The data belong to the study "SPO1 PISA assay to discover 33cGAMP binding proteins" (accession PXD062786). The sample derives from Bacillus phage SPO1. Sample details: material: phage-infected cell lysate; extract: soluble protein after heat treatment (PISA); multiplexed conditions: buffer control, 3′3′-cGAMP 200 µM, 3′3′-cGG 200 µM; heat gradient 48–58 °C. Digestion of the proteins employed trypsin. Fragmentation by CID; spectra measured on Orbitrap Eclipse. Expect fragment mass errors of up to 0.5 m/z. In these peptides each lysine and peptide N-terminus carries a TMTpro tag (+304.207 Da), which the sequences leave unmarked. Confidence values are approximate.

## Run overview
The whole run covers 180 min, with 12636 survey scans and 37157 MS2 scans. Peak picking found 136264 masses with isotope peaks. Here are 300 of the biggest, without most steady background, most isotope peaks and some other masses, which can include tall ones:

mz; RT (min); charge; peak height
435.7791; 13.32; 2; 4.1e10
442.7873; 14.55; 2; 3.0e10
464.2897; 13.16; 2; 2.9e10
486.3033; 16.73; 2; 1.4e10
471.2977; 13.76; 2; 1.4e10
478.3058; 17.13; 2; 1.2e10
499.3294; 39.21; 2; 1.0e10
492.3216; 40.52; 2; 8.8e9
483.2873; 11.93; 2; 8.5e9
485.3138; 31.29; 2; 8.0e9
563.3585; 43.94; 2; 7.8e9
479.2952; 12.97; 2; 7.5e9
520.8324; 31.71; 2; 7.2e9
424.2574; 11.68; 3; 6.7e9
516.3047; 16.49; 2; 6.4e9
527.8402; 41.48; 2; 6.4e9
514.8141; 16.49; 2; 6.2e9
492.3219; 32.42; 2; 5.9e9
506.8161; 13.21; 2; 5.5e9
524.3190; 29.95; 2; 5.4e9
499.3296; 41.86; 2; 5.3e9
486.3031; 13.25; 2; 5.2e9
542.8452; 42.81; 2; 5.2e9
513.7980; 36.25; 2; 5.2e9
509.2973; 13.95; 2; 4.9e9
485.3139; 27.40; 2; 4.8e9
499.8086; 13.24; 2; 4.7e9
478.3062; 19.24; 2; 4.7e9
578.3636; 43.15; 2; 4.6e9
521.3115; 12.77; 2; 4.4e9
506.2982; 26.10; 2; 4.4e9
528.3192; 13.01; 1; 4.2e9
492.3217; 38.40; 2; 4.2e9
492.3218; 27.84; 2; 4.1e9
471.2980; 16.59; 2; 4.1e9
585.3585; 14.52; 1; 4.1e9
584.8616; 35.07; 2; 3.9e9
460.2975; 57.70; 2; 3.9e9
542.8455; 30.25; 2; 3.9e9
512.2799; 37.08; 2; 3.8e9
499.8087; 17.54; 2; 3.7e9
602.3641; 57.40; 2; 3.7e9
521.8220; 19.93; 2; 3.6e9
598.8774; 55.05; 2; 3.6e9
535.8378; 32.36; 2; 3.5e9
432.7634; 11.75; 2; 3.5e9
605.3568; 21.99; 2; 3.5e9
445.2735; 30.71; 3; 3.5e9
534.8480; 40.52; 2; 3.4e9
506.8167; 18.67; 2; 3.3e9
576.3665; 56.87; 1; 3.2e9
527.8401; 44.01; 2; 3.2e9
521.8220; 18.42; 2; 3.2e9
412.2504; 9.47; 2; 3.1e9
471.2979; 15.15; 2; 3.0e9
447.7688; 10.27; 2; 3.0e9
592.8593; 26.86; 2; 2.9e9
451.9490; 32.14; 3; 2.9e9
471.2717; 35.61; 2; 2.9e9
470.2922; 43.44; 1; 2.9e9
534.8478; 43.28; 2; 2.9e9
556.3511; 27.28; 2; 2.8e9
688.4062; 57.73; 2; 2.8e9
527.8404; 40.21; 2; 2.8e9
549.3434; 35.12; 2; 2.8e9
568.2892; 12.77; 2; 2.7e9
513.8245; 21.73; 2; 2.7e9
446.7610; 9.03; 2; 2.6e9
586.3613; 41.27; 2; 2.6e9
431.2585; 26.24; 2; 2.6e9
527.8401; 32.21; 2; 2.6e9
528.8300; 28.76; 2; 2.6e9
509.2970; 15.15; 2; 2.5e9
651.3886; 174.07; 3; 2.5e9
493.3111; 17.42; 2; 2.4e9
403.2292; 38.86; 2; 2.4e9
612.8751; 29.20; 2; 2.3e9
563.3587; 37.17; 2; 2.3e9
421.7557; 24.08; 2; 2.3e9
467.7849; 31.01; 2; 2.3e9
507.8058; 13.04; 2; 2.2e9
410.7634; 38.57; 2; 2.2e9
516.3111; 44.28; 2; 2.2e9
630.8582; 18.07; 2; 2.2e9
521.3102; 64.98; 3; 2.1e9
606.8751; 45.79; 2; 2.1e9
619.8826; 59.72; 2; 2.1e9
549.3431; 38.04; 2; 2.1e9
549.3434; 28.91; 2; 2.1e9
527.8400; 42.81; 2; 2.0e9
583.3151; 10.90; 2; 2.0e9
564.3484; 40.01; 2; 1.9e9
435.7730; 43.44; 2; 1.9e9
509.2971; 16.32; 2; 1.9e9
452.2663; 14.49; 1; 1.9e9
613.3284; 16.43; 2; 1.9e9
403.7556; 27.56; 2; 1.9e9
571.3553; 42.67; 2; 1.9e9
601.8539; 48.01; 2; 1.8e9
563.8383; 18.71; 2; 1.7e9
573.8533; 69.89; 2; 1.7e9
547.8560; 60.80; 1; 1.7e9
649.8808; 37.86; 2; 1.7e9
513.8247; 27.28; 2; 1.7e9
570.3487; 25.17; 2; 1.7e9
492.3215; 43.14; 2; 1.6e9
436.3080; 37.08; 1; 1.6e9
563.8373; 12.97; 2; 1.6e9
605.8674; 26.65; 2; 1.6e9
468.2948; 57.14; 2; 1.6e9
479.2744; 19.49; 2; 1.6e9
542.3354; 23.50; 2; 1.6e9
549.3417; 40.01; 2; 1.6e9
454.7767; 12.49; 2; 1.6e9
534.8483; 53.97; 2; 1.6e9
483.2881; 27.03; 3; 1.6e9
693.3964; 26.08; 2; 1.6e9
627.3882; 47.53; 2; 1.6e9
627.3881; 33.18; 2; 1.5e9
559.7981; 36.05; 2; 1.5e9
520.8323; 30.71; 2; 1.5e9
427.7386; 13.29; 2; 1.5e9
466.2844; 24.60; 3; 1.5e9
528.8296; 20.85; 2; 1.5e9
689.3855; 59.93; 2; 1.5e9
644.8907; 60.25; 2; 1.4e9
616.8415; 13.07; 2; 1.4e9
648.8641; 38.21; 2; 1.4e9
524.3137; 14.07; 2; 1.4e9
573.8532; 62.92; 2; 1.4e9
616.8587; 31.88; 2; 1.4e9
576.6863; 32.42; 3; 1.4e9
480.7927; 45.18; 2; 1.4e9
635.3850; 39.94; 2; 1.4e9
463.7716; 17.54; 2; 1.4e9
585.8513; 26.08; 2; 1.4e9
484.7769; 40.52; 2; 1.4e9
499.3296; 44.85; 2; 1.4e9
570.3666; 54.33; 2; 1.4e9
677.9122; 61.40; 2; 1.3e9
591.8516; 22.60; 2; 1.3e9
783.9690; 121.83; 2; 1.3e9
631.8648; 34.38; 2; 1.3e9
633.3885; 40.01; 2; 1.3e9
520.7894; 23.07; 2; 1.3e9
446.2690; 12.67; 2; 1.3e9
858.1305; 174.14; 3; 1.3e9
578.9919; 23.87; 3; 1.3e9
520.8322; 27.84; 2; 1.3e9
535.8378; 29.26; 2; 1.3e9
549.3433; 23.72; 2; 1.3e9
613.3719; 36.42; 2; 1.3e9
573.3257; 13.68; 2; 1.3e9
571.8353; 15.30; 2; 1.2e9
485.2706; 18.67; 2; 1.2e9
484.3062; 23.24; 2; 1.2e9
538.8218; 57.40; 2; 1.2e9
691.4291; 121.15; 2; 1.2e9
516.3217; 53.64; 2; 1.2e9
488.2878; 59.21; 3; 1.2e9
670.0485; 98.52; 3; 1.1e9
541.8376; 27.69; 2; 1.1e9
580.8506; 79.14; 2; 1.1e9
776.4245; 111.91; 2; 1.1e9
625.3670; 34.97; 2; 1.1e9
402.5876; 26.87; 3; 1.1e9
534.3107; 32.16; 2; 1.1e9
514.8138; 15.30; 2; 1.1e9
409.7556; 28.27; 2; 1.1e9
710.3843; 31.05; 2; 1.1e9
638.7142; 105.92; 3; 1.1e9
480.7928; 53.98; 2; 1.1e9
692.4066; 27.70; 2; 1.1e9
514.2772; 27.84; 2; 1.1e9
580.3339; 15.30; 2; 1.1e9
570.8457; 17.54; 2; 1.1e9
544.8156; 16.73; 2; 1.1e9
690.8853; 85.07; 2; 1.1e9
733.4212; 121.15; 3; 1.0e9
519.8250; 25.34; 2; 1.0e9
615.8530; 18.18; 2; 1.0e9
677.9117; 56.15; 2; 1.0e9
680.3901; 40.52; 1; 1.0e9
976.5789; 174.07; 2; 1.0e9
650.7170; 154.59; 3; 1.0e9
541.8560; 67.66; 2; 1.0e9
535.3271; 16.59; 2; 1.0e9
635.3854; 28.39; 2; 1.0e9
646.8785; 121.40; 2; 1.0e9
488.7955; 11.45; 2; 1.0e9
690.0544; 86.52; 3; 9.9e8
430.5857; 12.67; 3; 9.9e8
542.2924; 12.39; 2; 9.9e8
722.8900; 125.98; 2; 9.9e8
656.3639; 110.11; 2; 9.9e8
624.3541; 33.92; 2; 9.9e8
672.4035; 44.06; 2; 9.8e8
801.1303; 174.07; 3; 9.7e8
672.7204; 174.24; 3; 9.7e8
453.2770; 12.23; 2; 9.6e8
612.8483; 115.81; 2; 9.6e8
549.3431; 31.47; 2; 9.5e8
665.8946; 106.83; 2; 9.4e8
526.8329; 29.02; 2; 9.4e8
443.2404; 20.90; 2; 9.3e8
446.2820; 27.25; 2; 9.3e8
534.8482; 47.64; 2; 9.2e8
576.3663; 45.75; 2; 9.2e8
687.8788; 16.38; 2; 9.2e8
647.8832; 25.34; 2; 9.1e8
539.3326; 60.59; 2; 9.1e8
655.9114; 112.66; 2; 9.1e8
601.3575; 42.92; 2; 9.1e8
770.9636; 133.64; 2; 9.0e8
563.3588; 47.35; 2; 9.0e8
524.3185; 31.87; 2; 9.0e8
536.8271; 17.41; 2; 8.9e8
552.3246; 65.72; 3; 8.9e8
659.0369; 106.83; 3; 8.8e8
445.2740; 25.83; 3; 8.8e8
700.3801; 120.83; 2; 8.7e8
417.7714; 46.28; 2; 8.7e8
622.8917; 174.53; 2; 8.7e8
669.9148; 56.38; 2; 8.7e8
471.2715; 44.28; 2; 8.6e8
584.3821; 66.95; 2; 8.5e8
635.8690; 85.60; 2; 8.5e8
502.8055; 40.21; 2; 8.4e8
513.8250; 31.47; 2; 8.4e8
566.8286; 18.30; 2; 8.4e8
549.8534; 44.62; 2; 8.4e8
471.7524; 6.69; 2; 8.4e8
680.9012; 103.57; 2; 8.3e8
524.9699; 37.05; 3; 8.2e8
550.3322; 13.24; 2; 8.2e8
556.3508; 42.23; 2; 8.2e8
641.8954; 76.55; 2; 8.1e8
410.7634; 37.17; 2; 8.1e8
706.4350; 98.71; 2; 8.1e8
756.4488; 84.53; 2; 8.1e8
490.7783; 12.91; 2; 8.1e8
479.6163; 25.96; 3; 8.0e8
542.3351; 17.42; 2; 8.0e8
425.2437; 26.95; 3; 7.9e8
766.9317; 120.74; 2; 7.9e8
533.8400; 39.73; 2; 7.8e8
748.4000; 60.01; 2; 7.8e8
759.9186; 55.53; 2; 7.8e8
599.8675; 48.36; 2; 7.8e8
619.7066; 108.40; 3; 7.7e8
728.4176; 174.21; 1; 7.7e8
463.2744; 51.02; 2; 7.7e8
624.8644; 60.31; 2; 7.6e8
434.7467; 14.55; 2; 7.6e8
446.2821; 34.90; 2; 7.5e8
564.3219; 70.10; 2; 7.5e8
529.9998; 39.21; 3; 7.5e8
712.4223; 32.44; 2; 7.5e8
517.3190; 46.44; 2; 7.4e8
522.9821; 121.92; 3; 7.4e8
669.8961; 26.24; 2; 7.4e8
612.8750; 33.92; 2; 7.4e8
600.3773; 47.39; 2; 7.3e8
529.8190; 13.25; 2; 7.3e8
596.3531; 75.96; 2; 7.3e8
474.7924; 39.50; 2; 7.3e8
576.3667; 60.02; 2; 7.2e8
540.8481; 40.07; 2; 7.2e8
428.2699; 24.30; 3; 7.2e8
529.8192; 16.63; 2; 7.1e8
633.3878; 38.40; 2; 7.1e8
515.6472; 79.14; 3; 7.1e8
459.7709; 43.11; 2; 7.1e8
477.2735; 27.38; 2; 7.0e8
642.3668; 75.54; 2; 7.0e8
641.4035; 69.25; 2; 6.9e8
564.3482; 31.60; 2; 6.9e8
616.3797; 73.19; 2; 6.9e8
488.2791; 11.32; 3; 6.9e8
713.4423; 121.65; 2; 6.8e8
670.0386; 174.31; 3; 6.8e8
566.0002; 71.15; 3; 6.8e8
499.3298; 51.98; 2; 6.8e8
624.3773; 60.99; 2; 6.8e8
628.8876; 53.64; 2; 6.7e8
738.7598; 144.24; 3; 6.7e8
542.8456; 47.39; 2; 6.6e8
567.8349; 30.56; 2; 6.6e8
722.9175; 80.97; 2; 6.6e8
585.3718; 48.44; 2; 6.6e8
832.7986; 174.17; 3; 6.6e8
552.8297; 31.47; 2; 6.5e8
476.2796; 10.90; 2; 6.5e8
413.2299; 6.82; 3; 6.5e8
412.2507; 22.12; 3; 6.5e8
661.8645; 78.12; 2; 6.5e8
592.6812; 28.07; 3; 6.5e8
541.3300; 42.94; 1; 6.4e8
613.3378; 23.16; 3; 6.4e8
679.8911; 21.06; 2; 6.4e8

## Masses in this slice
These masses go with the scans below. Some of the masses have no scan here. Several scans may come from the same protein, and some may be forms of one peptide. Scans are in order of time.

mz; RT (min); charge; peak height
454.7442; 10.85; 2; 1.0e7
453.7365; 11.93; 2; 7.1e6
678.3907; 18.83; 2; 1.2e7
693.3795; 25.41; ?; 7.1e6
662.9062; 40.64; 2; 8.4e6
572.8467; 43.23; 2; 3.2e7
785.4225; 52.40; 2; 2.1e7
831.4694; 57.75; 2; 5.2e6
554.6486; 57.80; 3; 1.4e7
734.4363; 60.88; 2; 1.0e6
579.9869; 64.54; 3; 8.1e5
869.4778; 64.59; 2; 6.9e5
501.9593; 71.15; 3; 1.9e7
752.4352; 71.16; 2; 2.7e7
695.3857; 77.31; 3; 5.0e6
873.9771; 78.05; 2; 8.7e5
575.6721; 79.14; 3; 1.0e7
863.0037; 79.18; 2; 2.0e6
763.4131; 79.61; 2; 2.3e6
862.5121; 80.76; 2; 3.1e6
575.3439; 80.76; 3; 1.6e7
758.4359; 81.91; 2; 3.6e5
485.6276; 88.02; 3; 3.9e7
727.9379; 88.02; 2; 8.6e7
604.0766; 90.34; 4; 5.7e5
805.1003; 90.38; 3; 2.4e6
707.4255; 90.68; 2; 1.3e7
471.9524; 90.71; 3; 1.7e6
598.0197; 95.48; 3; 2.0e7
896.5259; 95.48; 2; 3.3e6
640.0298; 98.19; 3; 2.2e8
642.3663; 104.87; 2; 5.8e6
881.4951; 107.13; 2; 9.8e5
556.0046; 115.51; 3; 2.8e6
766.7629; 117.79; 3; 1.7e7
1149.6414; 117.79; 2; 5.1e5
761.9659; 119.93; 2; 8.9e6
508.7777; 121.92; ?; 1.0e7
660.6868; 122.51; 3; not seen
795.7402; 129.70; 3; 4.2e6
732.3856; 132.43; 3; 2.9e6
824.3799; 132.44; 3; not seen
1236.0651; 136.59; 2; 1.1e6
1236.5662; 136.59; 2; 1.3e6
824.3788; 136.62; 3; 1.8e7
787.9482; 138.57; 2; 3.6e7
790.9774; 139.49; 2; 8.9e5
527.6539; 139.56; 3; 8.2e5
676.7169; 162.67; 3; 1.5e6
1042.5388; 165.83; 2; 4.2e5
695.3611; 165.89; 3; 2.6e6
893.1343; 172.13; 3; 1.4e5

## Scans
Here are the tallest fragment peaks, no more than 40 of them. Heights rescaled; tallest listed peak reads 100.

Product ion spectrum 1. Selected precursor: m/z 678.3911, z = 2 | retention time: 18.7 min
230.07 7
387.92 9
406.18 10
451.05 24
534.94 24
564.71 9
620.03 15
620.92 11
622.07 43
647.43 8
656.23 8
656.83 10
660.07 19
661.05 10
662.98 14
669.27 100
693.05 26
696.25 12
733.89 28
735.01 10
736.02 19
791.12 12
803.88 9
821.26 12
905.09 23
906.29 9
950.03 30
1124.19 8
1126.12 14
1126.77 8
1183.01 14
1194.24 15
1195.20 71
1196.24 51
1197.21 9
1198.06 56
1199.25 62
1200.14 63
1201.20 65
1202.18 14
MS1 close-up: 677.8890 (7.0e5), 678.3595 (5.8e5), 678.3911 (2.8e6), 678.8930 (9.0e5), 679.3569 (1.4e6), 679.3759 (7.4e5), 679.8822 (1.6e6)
Peak annotations: 451.05 -> y1 +K; 622.07 -> y3 +GN; 693.05 -> y4 +A; 821.26 -> y5 +Q; 534.94 -> b2 +TE; 662.98 -> b3 +Q; 791.12 -> b5 +AG; 905.09 -> b6 +N; 669.27 -> precursor-H2O++; 906.29 -> b6 iso1
Best hit: TEQAGNK - 99%

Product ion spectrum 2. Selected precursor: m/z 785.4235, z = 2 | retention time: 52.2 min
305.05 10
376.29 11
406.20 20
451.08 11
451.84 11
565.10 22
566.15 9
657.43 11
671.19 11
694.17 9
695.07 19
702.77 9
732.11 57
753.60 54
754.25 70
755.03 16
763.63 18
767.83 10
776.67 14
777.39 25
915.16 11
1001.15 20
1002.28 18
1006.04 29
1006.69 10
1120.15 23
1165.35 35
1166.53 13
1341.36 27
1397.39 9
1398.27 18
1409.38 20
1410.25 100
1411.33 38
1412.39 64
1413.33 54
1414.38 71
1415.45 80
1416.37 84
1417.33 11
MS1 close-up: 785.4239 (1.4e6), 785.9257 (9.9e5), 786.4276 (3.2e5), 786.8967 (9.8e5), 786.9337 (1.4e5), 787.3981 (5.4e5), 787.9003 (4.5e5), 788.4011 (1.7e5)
Peak annotations: 451.08 -> y1 +K; 565.10 -> y2 +N; 694.17 -> y3 +E; 1001.15 -> y6 +SGY; 406.20 -> b1 +T; 695.07 -> b4-H2O; 566.15 -> y2 iso1
Best hit: TYSGYENK - 70%; another sequence or form - 30%

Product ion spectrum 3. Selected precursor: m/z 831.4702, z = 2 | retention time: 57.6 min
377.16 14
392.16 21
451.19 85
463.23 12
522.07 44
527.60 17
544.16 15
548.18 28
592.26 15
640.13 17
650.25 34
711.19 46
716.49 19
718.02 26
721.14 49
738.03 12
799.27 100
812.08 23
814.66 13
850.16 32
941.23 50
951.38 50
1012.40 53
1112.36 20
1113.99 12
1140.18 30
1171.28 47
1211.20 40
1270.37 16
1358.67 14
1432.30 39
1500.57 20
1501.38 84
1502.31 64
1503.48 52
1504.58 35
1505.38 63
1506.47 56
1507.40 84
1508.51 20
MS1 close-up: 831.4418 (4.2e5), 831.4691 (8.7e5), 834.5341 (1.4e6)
Peak annotations: 451.19 -> y1 +K; 522.07 -> y2 +A; 650.25 -> y3 +Q; 721.14 -> y4 +A; 850.16 -> y5 +E; 951.38 -> y6 +T; 1171.28 -> y8 +GY; 1270.37 -> y9 +V; 392.16 -> b1 +S; 548.18 -> b3 +VG; 711.19 -> b4 +Y; 812.08 -> b5 +T; 941.23 -> b6 +E; 1012.40 -> b7 +A; 1140.18 -> b8 +Q; 1211.20 -> b9 +A; 463.23 -> a2; 1112.36 -> a8
Best hit: SVGYTEAQAK - 99%

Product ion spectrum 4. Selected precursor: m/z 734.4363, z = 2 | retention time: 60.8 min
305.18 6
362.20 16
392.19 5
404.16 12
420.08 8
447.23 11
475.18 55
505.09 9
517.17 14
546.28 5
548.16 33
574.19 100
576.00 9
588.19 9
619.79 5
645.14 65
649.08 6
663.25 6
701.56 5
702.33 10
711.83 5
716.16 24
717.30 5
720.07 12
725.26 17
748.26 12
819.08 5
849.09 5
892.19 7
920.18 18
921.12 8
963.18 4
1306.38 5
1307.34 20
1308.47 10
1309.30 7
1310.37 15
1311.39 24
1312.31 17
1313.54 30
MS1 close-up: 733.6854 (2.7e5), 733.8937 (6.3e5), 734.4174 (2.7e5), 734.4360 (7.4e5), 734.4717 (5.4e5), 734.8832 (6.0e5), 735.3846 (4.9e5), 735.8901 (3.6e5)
Peak annotations: 649.08 -> y3 +TPK; 720.07 -> y4 +A; 963.18 -> y7 +AGD; 392.19 -> b1 +S; 505.09 -> b2 +I; 576.00 -> b3 +A; 748.26 -> b5 +GD; 819.08 -> b6 +A; 920.18 -> b7 +T; 702.33 -> y4-H2O; 548.16 -> y2 or a3; 725.26 -> precursor-H2O++; 921.12 -> b7 iso1
Best hit: SIAGDATPK - 99%

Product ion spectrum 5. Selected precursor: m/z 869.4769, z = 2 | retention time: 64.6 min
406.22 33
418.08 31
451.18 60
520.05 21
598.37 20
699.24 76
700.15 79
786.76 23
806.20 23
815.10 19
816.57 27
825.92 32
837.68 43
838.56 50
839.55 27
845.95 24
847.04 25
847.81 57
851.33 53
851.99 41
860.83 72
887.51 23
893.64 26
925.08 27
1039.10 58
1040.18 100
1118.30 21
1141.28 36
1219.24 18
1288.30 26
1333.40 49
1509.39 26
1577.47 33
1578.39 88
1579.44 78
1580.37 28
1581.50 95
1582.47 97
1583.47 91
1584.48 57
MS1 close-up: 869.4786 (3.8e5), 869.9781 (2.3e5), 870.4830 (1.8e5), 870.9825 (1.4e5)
Peak annotations: 451.18 -> y1 +K; 598.37 -> y2 +F; 699.24 -> y3 +T; 406.22 -> b1 +T; 520.05 -> b2 +N; 806.20 -> b5-NH3
Best hit: TNTTTTDTFK - 90%

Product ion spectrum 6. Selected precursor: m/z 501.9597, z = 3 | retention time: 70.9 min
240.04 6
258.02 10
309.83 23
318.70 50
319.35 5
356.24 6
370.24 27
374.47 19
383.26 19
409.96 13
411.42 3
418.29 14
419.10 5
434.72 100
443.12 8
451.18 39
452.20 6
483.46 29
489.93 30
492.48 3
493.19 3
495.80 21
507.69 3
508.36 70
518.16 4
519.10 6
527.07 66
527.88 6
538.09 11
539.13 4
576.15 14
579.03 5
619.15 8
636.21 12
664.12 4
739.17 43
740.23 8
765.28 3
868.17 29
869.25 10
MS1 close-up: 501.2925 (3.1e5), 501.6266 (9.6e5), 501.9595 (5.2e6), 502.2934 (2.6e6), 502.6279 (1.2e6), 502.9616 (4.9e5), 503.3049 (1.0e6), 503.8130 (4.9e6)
Peak annotations: 451.18 -> y1 +K; 508.36 -> y2 +G; 636.21 -> y3 +Q; 318.70 -> y3++; 765.28 -> y4 +E; 383.26 -> y4++; 493.19 -> y6++ +GY; 418.29 -> b1 +I; 519.10 -> b2 +T; 576.15 -> b3 +G; 739.17 -> b4 +Y; 370.24 -> b4++; 868.17 -> b5 +E; 434.72 -> b5++; 527.07 -> b7++ +QG; 619.15 -> y3-NH3; 518.16 -> b7-H2O++; 495.80 -> precursor-H2O+++; 419.10 -> b1 iso1; 452.20 -> y1 iso1; 740.23 -> b4 iso1; 869.25 -> b5 iso1
Best hit: ITGYEQGK - 99%

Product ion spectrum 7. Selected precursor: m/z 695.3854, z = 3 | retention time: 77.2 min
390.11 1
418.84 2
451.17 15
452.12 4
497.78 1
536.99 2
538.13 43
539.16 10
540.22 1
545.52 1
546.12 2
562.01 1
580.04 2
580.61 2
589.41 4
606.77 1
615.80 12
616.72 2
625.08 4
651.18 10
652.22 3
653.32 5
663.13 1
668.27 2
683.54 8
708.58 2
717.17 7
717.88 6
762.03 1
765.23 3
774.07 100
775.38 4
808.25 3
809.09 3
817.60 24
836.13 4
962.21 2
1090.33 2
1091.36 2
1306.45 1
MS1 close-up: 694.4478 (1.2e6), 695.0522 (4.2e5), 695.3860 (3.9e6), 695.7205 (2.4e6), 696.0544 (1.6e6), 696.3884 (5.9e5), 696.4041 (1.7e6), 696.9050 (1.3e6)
Peak annotations: 451.17 -> y1 +K; 538.13 -> y2 +S; 651.18 -> y3 +I; 1090.33 -> b7; 653.32 -> b10++ +SAG; 717.17 -> b11++ +Q; 774.07 -> b12++ +I; 817.60 -> b13++ +S; 580.04 -> b8-H2O++; 615.80 -> b9-H2O++; 808.25 -> b13-H2O++; 452.12 -> y1 iso1; 539.16 -> y2 iso1; 652.22 -> y3 iso1; 1091.36 -> b7 iso1
Best hit: LAEESQQSAGQISK - 99%

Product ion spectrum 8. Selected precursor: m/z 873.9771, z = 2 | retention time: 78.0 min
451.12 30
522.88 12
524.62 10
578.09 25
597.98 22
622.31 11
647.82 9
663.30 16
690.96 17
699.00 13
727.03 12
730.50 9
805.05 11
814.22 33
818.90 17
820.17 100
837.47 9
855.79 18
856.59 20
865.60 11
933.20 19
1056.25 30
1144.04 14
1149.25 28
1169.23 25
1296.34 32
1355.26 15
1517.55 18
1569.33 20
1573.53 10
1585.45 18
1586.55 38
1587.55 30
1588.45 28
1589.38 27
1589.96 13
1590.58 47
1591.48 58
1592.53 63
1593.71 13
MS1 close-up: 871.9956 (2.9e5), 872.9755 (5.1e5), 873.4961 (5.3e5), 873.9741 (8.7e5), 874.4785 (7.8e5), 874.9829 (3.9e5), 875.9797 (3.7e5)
Peak annotations: 451.12 -> y1 +K; 597.98 -> y2 +F; 727.03 -> y3 +E; 814.22 -> y4 +S; 1056.25 -> y6 +NQ; 1169.23 -> y7 +I; 1355.26 -> y9 +GE; 578.09 -> b3 +SGE; 690.96 -> b4 +I; 805.05 -> b5 +N; 933.20 -> b6 +Q; 1149.25 -> b8 +SE; 1296.34 -> b9 +F; 663.30 -> a4
Best hit: SGEINQSEFK - 99%

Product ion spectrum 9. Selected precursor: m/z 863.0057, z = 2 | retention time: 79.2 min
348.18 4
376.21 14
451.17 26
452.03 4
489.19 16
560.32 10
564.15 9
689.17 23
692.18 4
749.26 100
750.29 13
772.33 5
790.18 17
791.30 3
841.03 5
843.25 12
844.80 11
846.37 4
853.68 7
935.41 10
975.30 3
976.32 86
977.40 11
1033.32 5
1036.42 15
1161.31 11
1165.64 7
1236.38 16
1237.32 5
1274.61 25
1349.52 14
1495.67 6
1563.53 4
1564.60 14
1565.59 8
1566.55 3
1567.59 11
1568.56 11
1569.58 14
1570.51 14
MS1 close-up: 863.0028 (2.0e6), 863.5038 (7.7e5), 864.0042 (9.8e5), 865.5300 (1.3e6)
Peak annotations: 451.17 -> y1 +K; 564.15 -> y2 +I; 692.18 -> y3 +Q; 749.26 -> y4 +G; 935.41 -> y6 +AN(+0.98); 1036.42 -> y7 +T; 1165.64 -> y8 +E; 1236.38 -> y9 +A; 1349.52 -> y10 +I; 376.21 -> b1 +A; 489.19 -> b2 +I; 560.32 -> b3 +A; 689.17 -> b4 +E; 790.18 -> b5 +T; 976.32 -> b7 +AN(+0.98); 1033.32 -> b8 +G; 1161.31 -> b9 +Q; 1274.61 -> b10 +I; 846.37 -> y5-H2O; 772.33 -> b5-H2O; 843.25 -> b6-H2O; 348.18 -> a1; 853.68 -> precursor-H2O++; 452.03 -> y1 iso1; 750.29 -> y4 iso1; 791.30 -> b5 iso1; 977.40 -> b7 iso1; 1237.32 -> y9 iso1
Best hit: AIAETAN(+0.98)GQIK - 98%

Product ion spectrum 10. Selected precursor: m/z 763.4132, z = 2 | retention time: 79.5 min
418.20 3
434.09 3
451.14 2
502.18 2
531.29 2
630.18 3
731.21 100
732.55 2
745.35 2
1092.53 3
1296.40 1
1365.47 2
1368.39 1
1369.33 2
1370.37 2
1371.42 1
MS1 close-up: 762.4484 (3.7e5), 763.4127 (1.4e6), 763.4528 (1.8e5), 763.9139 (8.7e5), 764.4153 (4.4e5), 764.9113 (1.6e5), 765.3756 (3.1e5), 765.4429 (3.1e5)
Peak annotations: 502.18 -> y4; 1092.53 -> y10; 434.09 -> b1 +E
Best hit: EVGM(+15.99)TGEITLR - 60%; another sequence or form - 40%

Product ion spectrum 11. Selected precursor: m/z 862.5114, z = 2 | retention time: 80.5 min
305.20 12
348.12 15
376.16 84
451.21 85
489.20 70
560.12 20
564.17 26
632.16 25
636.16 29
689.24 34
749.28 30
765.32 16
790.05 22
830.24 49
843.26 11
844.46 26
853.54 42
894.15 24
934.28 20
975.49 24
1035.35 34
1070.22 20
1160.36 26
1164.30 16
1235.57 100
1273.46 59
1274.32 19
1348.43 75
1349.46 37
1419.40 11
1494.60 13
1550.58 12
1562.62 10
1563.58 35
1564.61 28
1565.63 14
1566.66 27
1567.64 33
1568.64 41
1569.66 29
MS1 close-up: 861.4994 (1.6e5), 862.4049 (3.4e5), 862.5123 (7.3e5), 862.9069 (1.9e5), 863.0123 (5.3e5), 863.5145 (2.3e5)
Against scan 9, this peptide measures about 0.99 Da lighter. Recurring here: that scan's b1, b2, b3, b4, b5, y1, y2 and y4.
Peak annotations: 451.21 -> y1 +K; 564.17 -> y2 +I; 749.28 -> y4 +GQ; 934.28 -> y6 +AN; 1035.35 -> y7 +T; 1164.30 -> y8 +E; 1235.57 -> y9 +A; 1348.43 -> y10 +I; 376.16 -> b1 +A; 489.20 -> b2 +I; 560.12 -> b3 +A; 689.24 -> b4 +E; 790.05 -> b5 +T; 975.49 -> b7 +AN; 1160.36 -> b9 +GQ; 1273.46 -> b10 +I; 843.26 -> b6-H2O; 348.12 -> a1; 853.54 -> precursor-H2O++; 1274.32 -> b10 iso1; 1349.46 -> y10 iso1
Best hit: AIAETANGQIK - 99%

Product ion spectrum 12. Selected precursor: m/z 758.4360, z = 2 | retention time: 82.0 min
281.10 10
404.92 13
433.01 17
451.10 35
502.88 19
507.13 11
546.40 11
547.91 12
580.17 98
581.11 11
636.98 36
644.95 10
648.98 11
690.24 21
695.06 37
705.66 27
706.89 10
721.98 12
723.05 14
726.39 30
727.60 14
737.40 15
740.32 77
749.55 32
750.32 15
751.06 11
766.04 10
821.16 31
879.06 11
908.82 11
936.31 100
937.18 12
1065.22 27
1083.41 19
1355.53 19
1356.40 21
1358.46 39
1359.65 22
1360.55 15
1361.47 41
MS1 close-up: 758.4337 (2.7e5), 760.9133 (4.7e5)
Peak annotations: 451.10 -> y1 +K; 580.17 -> y2 +E; 695.06 -> y3 +N(+0.98); 766.04 -> y4 +A; 879.06 -> y5 +I; 1083.41 -> y7 +GF; 433.01 -> b1 +Q; 636.98 -> b3 +GF; 821.16 -> b5 +IA; 936.31 -> b6 +N(+0.98); 1065.22 -> b7 +E; 404.92 -> a1; 749.55 -> precursor-H2O++; 581.11 -> y2 iso1; 937.18 -> b6 iso1
Best hit: QGFIAN(+0.98)EK - 99%

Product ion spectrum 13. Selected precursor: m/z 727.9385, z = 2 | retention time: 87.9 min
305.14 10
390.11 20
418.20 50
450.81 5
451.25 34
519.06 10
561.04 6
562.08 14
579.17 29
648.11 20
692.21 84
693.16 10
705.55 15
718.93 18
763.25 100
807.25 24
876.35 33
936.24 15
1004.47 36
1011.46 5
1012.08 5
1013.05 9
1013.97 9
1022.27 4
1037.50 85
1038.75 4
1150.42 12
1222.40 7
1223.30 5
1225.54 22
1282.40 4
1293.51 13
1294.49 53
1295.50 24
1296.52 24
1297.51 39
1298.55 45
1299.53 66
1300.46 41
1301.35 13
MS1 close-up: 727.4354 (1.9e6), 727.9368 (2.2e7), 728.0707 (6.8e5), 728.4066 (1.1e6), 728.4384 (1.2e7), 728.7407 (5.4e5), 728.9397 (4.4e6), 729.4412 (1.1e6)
Peak annotations: 451.25 -> y1 +K; 579.17 -> y2 +Q; 692.21 -> y3 +I; 807.25 -> y4 +D; 936.24 -> y5 +E; 1037.50 -> y6 +T; 418.20 -> b1 +I; 519.06 -> b2 +T; 648.11 -> b3 +E; 763.25 -> b4 +D; 876.35 -> b5 +I; 1004.47 -> b6 +Q; 561.04 -> y2-H2O; 562.08 -> y2-NH3; 390.11 -> a1; 718.93 -> precursor-H2O++; 693.16 -> y3 iso1
Best hit: ITEDIQK - 99%

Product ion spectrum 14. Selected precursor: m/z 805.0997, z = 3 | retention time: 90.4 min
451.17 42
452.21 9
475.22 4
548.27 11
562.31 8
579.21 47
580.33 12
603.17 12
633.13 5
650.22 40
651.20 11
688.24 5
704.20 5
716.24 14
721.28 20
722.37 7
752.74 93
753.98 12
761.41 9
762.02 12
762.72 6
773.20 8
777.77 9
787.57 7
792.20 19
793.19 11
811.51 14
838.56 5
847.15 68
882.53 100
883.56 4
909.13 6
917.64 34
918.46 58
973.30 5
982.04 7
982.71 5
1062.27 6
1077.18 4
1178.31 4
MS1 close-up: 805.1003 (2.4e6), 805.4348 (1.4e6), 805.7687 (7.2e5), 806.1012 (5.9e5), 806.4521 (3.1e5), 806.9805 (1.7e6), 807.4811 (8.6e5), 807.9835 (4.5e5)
Peak annotations: 451.17 -> y1 +K; 579.21 -> y2 +Q; 650.22 -> y3 +A; 721.28 -> y4 +A; 792.20 -> y5 +A; 1178.31 -> b8; 762.02 -> b11++ +DQT; 811.51 -> b12++ +V; 847.15 -> b13++ +A; 882.53 -> b14++ +A; 918.46 -> b15++ +A; 982.04 -> b16++ +Q; 704.20 -> y4-NH3; 716.24 -> y11-H2O++; 752.74 -> b11-H2O++; 452.21 -> y1 iso1; 580.33 -> y2 iso1; 651.20 -> y3 iso1; 722.37 -> y4 iso1; 793.19 -> y5 iso1
Best hit: AQTM(+15.99)PDLTDQTVAAAQK - 99%

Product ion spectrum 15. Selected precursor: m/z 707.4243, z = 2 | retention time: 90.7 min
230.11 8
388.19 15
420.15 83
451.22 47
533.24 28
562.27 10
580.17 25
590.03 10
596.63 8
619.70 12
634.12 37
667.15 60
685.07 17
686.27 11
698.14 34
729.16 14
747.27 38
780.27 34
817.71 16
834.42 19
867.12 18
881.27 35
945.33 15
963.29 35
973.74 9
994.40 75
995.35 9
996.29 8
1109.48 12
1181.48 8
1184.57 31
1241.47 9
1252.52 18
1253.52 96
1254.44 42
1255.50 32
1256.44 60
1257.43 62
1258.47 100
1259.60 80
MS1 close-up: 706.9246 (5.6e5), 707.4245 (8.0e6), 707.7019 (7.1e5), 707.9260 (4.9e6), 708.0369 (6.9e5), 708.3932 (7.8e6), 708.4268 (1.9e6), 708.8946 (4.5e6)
Peak annotations: 451.22 -> y1 +K; 580.17 -> y2 +E; 667.15 -> y3 +S; 780.27 -> y4 +L; 881.27 -> y5 +T; 994.40 -> y6 +L; 420.15 -> b1 +D; 533.24 -> b2 +L; 634.12 -> b3 +T; 747.27 -> b4 +L; 834.42 -> b5 +S; 963.29 -> b6 +E; 562.27 -> y2-H2O; 729.16 -> b4-H2O; 945.33 -> b6-H2O; 698.14 -> precursor-H2O++; 995.35 -> y6 iso1
Best hit: DLTLSEK - 99%

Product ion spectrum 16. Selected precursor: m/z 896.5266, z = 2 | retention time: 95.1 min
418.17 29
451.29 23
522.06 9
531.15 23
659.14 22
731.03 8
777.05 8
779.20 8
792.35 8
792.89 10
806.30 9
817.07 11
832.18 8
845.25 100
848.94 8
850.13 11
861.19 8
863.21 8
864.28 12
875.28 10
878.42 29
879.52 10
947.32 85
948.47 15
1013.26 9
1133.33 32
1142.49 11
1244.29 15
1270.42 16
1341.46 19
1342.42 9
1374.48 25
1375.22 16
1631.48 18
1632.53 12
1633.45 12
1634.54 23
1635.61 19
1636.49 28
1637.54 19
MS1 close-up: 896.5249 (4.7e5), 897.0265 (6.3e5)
Peak annotations: 522.06 -> y2 +AK; 779.20 -> y4 +EQ; 850.13 -> y5 +A; 947.32 -> y6 +P; 1133.33 -> y8 +GE; 1374.48 -> y10 +LQ; 418.17 -> b1 +L; 531.15 -> b2 +L; 659.14 -> b3 +Q; 845.25 -> b5 +GE; 1013.26 -> b7 +PA; 1142.49 -> b8 +E; 1270.42 -> b9 +Q; 1341.46 -> b10 +A; 832.18 -> y5-H2O; 948.47 -> y6 iso1; 1342.42 -> b10 iso1
Best hit: LLQGEPAEQAK - 99%

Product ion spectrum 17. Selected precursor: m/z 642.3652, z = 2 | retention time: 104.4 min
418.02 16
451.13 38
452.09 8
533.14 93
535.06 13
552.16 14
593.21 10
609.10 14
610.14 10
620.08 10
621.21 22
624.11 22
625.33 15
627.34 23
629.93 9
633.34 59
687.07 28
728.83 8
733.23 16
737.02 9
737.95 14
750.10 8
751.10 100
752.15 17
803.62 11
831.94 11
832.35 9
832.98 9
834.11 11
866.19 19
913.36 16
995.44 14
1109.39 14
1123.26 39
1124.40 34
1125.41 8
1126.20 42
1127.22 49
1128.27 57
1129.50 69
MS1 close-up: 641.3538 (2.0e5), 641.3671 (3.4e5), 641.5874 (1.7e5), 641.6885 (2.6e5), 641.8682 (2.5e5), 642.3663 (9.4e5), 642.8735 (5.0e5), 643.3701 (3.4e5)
Peak annotations: 751.10 -> y6; 866.19 -> y7 +D; 418.02 -> b1 +L; 533.14 -> b2 +D; 733.23 -> b4 +LS; 832.35 -> b5 +V; 995.44 -> b6 +Y; 1109.39 -> b7 +N; 620.08 -> y5-H2O; 633.34 -> precursor-H2O++; 752.15 -> y6 iso1
Best hit: LDLSVYNR - 80%; another sequence or form - 20%

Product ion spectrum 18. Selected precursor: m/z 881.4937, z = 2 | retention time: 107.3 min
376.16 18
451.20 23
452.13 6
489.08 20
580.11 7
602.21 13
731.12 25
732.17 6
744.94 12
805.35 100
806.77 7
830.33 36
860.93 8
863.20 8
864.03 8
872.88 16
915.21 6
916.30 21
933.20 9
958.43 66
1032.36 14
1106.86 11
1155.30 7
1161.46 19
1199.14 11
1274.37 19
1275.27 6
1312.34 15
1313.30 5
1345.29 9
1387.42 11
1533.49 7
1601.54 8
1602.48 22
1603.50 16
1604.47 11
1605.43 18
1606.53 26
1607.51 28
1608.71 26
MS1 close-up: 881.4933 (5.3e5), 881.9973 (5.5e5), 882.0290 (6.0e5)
Peak annotations: 451.20 -> y1 +K; 805.35 -> y4-NH3; 452.13 -> y1 iso1
Best hit: LNYSSAEELK - 60%; another sequence or form - 40%

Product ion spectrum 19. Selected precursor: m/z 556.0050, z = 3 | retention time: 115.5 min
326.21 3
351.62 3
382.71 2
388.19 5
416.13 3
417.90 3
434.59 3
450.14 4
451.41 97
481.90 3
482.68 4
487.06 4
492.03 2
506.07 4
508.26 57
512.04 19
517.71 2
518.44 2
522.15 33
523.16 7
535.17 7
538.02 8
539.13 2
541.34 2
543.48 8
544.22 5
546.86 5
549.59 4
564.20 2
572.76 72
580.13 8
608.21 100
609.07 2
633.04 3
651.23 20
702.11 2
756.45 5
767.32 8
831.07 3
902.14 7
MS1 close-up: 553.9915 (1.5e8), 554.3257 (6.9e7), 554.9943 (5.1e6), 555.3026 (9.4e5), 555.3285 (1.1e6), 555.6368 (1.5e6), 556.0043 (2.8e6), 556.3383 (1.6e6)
Peak annotations: 522.15 -> y2 +AK; 651.23 -> y3 +E; 482.68 -> y6++ +EAL; 416.13 -> b5++; 508.26 -> b7++ +AL; 572.76 -> b8++ +E; 608.21 -> b9++ +A; 451.41 -> b6++ or y1; 523.16 -> y2 iso1
Best hit: VAQVEALEAK - 99%

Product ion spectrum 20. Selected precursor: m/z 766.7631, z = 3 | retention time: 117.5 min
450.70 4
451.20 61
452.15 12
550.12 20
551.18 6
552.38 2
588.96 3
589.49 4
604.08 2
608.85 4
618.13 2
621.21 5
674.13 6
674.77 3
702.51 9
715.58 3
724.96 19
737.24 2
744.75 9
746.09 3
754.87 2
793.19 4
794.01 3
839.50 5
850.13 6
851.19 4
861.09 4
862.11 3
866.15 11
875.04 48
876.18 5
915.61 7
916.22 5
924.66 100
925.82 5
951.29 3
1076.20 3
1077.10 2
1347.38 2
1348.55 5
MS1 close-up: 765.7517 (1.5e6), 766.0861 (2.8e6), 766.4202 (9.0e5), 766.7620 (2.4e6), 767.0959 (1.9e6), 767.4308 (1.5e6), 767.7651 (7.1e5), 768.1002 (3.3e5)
Peak annotations: 451.20 -> y1 +K; 550.12 -> y2 +V; 621.21 -> y3 +A; 793.19 -> y5 +GD; 850.13 -> y6 +G; 951.29 -> y7 +T; 604.08 -> b3 +GLE; 861.09 -> b6 +GVT; 1076.20 -> b8 +SQ; 1347.38 -> b11 +TGL; 674.13 -> b11++; 724.96 -> b12++ +T; 875.04 -> b16++; 924.66 -> b17++ +V; 744.75 -> b13-H2O++ or b13-NH3++; 866.15 -> b16-H2O++ or b16-NH3++; 452.15 -> y1 iso1; 551.18 -> y2 iso1; 794.01 -> y5 iso1; 862.11 -> b6 iso1
Best hit: GLEGVTSQTGLTGGDAVK - 99%

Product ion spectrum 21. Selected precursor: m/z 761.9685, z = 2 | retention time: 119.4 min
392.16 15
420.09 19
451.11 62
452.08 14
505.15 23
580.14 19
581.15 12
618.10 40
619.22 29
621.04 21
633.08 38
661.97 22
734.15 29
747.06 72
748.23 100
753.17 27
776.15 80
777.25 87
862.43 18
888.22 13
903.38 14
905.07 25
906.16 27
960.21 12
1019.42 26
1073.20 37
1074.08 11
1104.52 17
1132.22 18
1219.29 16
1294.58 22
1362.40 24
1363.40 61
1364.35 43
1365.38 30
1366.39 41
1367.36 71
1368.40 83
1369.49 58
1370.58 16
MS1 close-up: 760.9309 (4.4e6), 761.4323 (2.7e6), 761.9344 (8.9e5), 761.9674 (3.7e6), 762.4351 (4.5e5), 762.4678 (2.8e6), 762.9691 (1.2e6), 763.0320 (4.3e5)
Peak annotations: 451.11 -> y1 +K; 580.14 -> y2 +E; 776.15 -> y4 +PV; 905.07 -> y5 +E; 392.16 -> b1 +S; 505.15 -> b2 +L; 618.10 -> b3 +L; 747.06 -> b4 +E; 888.22 -> y5-NH3; 452.08 -> y1 iso1
Best hit: SLLEPVEK - 99%

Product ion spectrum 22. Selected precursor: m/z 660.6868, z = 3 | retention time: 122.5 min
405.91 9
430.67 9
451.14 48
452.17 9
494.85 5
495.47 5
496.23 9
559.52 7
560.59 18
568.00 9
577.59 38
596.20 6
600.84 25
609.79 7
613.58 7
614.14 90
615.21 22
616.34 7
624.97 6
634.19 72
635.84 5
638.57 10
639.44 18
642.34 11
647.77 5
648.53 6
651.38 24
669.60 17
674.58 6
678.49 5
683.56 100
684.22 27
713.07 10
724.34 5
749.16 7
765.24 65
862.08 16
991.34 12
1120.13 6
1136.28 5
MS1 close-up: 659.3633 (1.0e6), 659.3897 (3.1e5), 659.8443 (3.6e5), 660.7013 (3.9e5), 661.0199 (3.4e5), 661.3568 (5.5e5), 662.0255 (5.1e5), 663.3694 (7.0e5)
Peak annotations: 451.14 -> y1 +K; 614.14 -> y2 +Y; 430.67 -> y4++ +M(+15.99)V; 559.52 -> y6++ +EE; 749.16 -> b4; 991.34 -> b6 +LE; 496.23 -> b6++; 560.59 -> b7++ +E; 634.19 -> b8++ +M(+15.99); 683.56 -> b9++ +V; 765.24 -> b10++ +Y; 596.20 -> y2-H2O; 674.58 -> b9-H2O++; 452.17 -> y1 iso1; 615.21 -> y2 iso1
Best hit: DDLTLEEM(+15.99)VYK - 99%

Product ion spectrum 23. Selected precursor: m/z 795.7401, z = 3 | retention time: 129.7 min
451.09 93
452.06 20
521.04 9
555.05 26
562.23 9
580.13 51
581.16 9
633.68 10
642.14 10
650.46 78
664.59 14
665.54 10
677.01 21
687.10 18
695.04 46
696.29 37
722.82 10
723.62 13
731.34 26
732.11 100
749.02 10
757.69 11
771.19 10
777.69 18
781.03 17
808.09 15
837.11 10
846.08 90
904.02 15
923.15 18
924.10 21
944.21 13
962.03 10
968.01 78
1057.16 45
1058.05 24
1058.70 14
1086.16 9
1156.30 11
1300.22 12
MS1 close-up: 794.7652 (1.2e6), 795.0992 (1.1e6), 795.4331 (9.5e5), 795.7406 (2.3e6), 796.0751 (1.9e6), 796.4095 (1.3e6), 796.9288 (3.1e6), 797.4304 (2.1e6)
Peak annotations: 451.09 -> y1 +K; 580.13 -> y2 +E; 695.04 -> y3 +D; 808.09 -> y4 +L; 923.15 -> y5 +D; 1086.16 -> y6 +Y; 664.59 -> y8++ +NQ; 555.05 -> b2 +SY; 781.03 -> b4 +PE; 944.21 -> b5 +Y; 1057.16 -> b6 +I; 650.46 -> b8++ +NQ; 732.11 -> b9++ +Y; 846.08 -> b11++ +DL; 968.01 -> b13++ +DE; 677.01 -> y3-H2O; 722.82 -> b9-H2O++; 452.06 -> y1 iso1; 581.16 -> y2 iso1; 1058.05 -> b6 iso1
Best hit: SYPEYINQYDLDEK - 99%

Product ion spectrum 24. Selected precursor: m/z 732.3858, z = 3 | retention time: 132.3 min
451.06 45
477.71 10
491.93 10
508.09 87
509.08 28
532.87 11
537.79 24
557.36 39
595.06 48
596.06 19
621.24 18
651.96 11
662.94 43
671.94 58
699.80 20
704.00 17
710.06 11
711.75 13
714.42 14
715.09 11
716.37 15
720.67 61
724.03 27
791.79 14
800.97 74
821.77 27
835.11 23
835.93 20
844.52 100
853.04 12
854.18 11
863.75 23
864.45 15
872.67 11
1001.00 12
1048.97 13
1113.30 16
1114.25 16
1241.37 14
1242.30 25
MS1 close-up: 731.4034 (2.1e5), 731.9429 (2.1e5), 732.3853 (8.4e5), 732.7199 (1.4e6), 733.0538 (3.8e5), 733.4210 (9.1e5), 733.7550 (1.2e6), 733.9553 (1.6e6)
Peak annotations: 451.06 -> y1 +K; 508.09 -> y2 +G; 595.06 -> y3 +S; 724.03 -> y4 +E; 477.71 -> y6++ +TE; 715.09 -> y10++; 1113.30 -> b8; 557.36 -> b8++; 1241.37 -> b9 +Q; 621.24 -> b9++; 800.97 -> b12++ +TEE; 844.52 -> b13++ +S; 791.79 -> b12-H2O++; 863.75 -> b14-H2O++; 671.94 -> y9++ or b10++; 509.08 -> y2 iso1; 596.06 -> y3 iso1
Best hit: EAFGGSFLQTEESGK - 99%

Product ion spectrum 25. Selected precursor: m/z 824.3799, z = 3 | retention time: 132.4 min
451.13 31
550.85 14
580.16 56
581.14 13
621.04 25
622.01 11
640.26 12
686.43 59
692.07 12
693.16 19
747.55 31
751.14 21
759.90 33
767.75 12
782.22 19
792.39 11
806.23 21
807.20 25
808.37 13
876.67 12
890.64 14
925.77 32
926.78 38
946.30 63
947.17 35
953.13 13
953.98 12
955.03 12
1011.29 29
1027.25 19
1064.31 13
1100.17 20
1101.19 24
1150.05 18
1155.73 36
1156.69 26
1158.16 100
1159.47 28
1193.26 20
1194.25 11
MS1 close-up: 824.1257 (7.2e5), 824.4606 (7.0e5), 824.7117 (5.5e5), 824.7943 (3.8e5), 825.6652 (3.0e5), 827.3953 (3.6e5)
Peak annotations: 621.04 -> y5; 692.07 -> y6 +A; 806.23 -> y7 +N; 1027.25 -> y18++; 751.14 -> b4; 759.90 -> b11++; 890.64 -> b13++ +FN; 925.77 -> b14++ +A; 686.43 -> y12++ or b10++; 953.13 -> y8 or y17++; 1100.17 -> y9 or b7; 622.01 -> y5 iso1
Best hit: NM(+15.99)GQFSDDGVFFNAPYGER - 90%

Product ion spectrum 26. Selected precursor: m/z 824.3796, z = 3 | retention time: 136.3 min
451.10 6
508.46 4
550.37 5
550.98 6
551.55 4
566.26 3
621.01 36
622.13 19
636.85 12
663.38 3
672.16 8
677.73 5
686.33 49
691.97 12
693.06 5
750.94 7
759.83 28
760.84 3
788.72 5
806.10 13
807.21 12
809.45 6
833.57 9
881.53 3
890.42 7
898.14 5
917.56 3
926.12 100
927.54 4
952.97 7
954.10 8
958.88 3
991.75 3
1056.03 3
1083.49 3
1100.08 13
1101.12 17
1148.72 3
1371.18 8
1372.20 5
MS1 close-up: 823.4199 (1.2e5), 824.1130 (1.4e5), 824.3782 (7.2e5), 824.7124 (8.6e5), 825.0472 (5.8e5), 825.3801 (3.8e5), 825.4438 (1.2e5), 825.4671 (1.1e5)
Same precursor as scan 25, but 4 min later. Recurring here: that scan's b4, b11++, b14++, y5, y6 and y7.
Peak annotations: 621.01 -> y5; 691.97 -> y6 +A; 806.10 -> y7 +N; 750.94 -> b4; 898.14 -> b5 +F; 636.85 -> b9++; 759.83 -> b11++ +VF; 833.57 -> b12++ +F; 926.12 -> b14++ +NA; 1148.72 -> b18++; 686.33 -> y12++ or b10++; 1100.08 -> y9 or b7; 622.13 -> y5 iso1; 693.06 -> y6 iso1
Best hit: NM(+15.99)GQFSDDGVFFNAPYGER - 99%

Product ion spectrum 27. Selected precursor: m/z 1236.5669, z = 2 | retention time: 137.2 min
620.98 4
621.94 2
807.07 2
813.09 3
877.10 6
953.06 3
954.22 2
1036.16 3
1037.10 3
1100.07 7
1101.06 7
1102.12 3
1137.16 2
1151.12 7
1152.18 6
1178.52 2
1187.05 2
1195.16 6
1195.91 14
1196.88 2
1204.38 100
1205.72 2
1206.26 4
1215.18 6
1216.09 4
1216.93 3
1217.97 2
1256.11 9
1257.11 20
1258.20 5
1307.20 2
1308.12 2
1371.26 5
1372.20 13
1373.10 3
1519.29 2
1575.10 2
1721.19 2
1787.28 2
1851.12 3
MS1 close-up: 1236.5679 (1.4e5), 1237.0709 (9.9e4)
Peak annotations: 620.98 -> y5; 1256.11 -> y11; 1215.18 -> b8; 1187.05 -> a8; 1216.09 -> b8 iso1
Best hit: NM(+15.99)GQFSDDGVFFNAPYGER selected as M+1 - 50%; another sequence or form - 50%

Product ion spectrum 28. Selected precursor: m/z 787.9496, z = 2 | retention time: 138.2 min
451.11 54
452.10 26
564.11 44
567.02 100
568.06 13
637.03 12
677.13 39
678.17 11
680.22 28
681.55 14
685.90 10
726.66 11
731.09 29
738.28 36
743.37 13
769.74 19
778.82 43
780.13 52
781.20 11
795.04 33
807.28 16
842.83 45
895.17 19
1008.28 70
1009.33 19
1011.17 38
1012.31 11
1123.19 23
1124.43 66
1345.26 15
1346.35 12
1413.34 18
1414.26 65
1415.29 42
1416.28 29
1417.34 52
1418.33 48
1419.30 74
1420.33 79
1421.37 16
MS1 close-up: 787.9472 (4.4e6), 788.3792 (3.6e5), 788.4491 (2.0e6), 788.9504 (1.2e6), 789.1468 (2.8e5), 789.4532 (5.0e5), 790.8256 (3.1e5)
Peak annotations: 451.11 -> y1 +K; 564.11 -> y2 +L; 780.13 -> y4 +SE; 895.17 -> y5 +D; 1008.28 -> y6 +L; 1123.19 -> y7 +D; 567.02 -> b2 +FD; 680.22 -> b3 +L; 795.04 -> b4 +D; 1011.17 -> b6 +SE; 1124.43 -> b7 +L; 778.82 -> precursor-H2O++; 568.06 -> b2 iso1; 781.20 -> y4 iso1; 1009.33 -> y6 iso1; 1012.31 -> b6 iso1
Best hit: FDLDSELK - 99%

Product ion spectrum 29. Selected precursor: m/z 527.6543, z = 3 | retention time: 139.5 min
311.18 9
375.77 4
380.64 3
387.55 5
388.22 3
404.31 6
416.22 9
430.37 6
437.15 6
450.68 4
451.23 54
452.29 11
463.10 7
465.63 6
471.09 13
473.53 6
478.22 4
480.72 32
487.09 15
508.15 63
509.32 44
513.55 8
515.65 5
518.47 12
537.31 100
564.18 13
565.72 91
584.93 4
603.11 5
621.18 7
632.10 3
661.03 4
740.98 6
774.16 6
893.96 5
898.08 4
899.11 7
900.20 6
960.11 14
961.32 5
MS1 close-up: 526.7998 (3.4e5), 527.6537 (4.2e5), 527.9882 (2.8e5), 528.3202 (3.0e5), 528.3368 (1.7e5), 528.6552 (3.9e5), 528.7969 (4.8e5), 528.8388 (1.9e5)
Peak annotations: 451.23 -> y1 +K; 508.15 -> y2 +G; 621.18 -> y3 +I; 311.18 -> y3++; 375.77 -> y4++ +E; 404.31 -> y5++ +G; 661.03 -> b3 +ENL; 774.16 -> b4 +L; 387.55 -> b4++; 416.22 -> b5++ +G; 960.11 -> b6 +E; 480.72 -> b6++; 537.31 -> b7++ +I; 565.72 -> b8++ +G; 452.29 -> y1 iso1
Best hit: ENLLGEIGK - 99%

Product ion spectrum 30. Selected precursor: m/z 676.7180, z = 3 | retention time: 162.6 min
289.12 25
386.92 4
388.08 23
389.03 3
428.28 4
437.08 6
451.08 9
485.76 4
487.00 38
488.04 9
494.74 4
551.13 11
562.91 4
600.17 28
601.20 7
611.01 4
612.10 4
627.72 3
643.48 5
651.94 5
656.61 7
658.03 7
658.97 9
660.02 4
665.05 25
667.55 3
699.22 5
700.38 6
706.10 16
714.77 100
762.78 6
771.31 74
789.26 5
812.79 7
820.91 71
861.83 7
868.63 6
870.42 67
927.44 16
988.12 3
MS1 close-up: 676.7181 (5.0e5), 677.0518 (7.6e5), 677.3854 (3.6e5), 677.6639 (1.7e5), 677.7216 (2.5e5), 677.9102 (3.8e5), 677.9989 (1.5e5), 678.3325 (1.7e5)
Peak annotations: 289.12 -> y2 +NR; 388.08 -> y3 +V; 487.00 -> y4 +V; 600.17 -> y5 +I; 699.22 -> y6 +V; 658.97 -> b4; 551.13 -> b8++; 665.05 -> b10++ +NN; 714.77 -> b11++ +V; 771.31 -> b12++ +I; 820.91 -> b13++ +V; 870.42 -> b14++ +V; 927.44 -> y8 or b15++; 389.03 -> y3 iso1; 488.04 -> y4 iso1; 601.20 -> y5 iso1; 660.02 -> b4 iso1
Best hit: PAADLTDLNNVIVVNR - 99%

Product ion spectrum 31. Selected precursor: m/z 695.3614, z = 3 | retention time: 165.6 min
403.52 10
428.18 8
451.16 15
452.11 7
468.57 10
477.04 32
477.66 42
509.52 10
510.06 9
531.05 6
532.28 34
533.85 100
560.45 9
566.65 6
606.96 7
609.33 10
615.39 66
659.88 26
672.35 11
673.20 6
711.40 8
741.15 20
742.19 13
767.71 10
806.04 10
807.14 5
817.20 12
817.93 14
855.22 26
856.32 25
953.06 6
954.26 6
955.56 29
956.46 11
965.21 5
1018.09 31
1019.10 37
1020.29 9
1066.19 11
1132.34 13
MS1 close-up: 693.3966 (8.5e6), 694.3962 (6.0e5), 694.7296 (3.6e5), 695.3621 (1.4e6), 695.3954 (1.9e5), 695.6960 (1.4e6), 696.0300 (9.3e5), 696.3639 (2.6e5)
Peak annotations: 531.05 -> y4; 741.15 -> y6 +PL; 855.22 -> y7 +N; 428.18 -> y7++; 1018.09 -> y8 +Y; 509.52 -> y8++; 566.65 -> y9++ +I; 806.04 -> b5; 403.52 -> b5++; 953.06 -> b6 +F; 477.04 -> b6++; 1066.19 -> b7 +I; 533.85 -> b7++; 615.39 -> b8++ +Y; 672.35 -> b9++ +N; 955.56 -> b14++; 807.14 -> b5 iso1
Best hit: SDANNFIYNPLDQLR - 90%

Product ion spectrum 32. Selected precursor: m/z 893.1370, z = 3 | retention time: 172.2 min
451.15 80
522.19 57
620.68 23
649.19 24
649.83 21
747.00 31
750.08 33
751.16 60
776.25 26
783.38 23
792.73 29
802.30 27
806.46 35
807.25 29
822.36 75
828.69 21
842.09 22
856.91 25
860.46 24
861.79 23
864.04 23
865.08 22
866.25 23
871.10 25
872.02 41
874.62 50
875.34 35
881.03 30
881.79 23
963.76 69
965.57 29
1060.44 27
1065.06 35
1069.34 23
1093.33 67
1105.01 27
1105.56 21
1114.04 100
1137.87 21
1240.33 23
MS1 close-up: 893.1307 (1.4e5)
Peak annotations: 451.15 -> y1 +K; 522.19 -> y2 +A; 751.16 -> y4 +TQ; 822.36 -> y5 +A; 792.73 -> y12++; 856.91 -> y13++ +Q; 1093.33 -> b7; 1240.33 -> b8 +F; 649.19 -> b9++ +G; 750.08 -> b11++ +SD; 806.46 -> b12++ +L; 963.76 -> b15++ +DQA; 1114.04 -> b18++ +TQA; 1069.34 -> b17-H2O++; 1105.01 -> b18-H2O++; 866.25 -> a5; 965.57 -> b6 or y15++
Best hit: ELEAFAQFGSDLDQATQAK - 90%

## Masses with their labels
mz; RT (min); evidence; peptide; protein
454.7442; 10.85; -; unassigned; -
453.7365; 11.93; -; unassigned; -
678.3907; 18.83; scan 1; TEQAGNK; -
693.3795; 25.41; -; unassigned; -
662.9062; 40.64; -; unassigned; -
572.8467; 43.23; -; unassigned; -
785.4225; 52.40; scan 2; TYSGYENK (uncertain); -
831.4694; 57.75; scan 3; SVGYTEAQAK; -
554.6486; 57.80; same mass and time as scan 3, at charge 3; SVGYTEAQAK; -
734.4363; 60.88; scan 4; SIAGDATPK; -
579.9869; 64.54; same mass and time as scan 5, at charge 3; TNTTTTDTFK; -
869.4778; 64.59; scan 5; TNTTTTDTFK; -
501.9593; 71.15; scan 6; ITGYEQGK; -
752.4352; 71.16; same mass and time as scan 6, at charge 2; ITGYEQGK; -
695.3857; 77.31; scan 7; LAEESQQSAGQISK; -
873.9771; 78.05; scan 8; SGEINQSEFK; -
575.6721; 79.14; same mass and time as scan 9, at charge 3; AIAETAN(+0.98)GQIK; -
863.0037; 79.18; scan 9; AIAETAN(+0.98)GQIK; -
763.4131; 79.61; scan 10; EVGM(+15.99)TGEITLR (uncertain); -
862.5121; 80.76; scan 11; AIAETANGQIK; -
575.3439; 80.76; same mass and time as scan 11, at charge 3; AIAETANGQIK; -
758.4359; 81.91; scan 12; QGFIAN(+0.98)EK; -
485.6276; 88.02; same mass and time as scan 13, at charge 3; ITEDIQK; Deoxyuridylate hydroxymethyltransferase (P31654)
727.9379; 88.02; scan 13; ITEDIQK; Deoxyuridylate hydroxymethyltransferase (P31654)
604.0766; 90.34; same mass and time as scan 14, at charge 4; AQTM(+15.99)PDLTDQTVAAAQK; -
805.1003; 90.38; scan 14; AQTM(+15.99)PDLTDQTVAAAQK; -
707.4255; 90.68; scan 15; DLTLSEK; -
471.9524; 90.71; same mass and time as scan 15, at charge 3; DLTLSEK; -
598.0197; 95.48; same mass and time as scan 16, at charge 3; LLQGEPAEQAK; -
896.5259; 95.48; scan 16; LLQGEPAEQAK; -
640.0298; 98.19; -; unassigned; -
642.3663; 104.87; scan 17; LDLSVYNR (uncertain); Deoxyuridylate hydroxymethyltransferase (P31654), if the peptide is right
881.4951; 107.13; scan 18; LNYSSAEELK (uncertain); -
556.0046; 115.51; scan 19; VAQVEALEAK; -
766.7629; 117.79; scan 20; GLEGVTSQTGLTGGDAVK; -
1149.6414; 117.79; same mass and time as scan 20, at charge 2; GLEGVTSQTGLTGGDAVK; -
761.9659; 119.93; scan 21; SLLEPVEK; -
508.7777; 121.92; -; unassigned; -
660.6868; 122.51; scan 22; DDLTLEEM(+15.99)VYK; -
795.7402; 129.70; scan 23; SYPEYINQYDLDEK; Deoxyuridylate hydroxymethyltransferase (P31654)
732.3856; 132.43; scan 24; EAFGGSFLQTEESGK; -
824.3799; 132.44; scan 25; NM(+15.99)GQFSDDGVFFNAPYGER; Deoxyuridylate hydroxymethyltransferase (P31654)
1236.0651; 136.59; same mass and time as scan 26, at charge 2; NM(+15.99)GQFSDDGVFFNAPYGER; Deoxyuridylate hydroxymethyltransferase (P31654)
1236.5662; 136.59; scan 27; NM(+15.99)GQFSDDGVFFNAPYGER selected as M+1 (only a guess); Deoxyuridylate hydroxymethyltransferase (P31654), if the peptide is right
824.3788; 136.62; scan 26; NM(+15.99)GQFSDDGVFFNAPYGER; Deoxyuridylate hydroxymethyltransferase (P31654)
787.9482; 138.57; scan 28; FDLDSELK; -
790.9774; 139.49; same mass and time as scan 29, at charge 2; ENLLGEIGK; -
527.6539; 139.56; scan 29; ENLLGEIGK; -
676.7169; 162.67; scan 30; PAADLTDLNNVIVVNR; -
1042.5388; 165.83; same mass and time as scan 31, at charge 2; SDANNFIYNPLDQLR; Deoxyuridylate hydroxymethyltransferase (P31654)
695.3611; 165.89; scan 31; SDANNFIYNPLDQLR; Deoxyuridylate hydroxymethyltransferase (P31654)
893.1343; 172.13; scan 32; ELEAFAQFGSDLDQATQAK; -

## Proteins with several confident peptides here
- Scans 13, 23, 25, 26 and 31: 4 peptides of Deoxyuridylate hydroxymethyltransferase (P31654). These scans cover residues 87-105, 112-126, 234-240 and 361-374 of its 383 residues. Scans 17 and 27 may belong here too.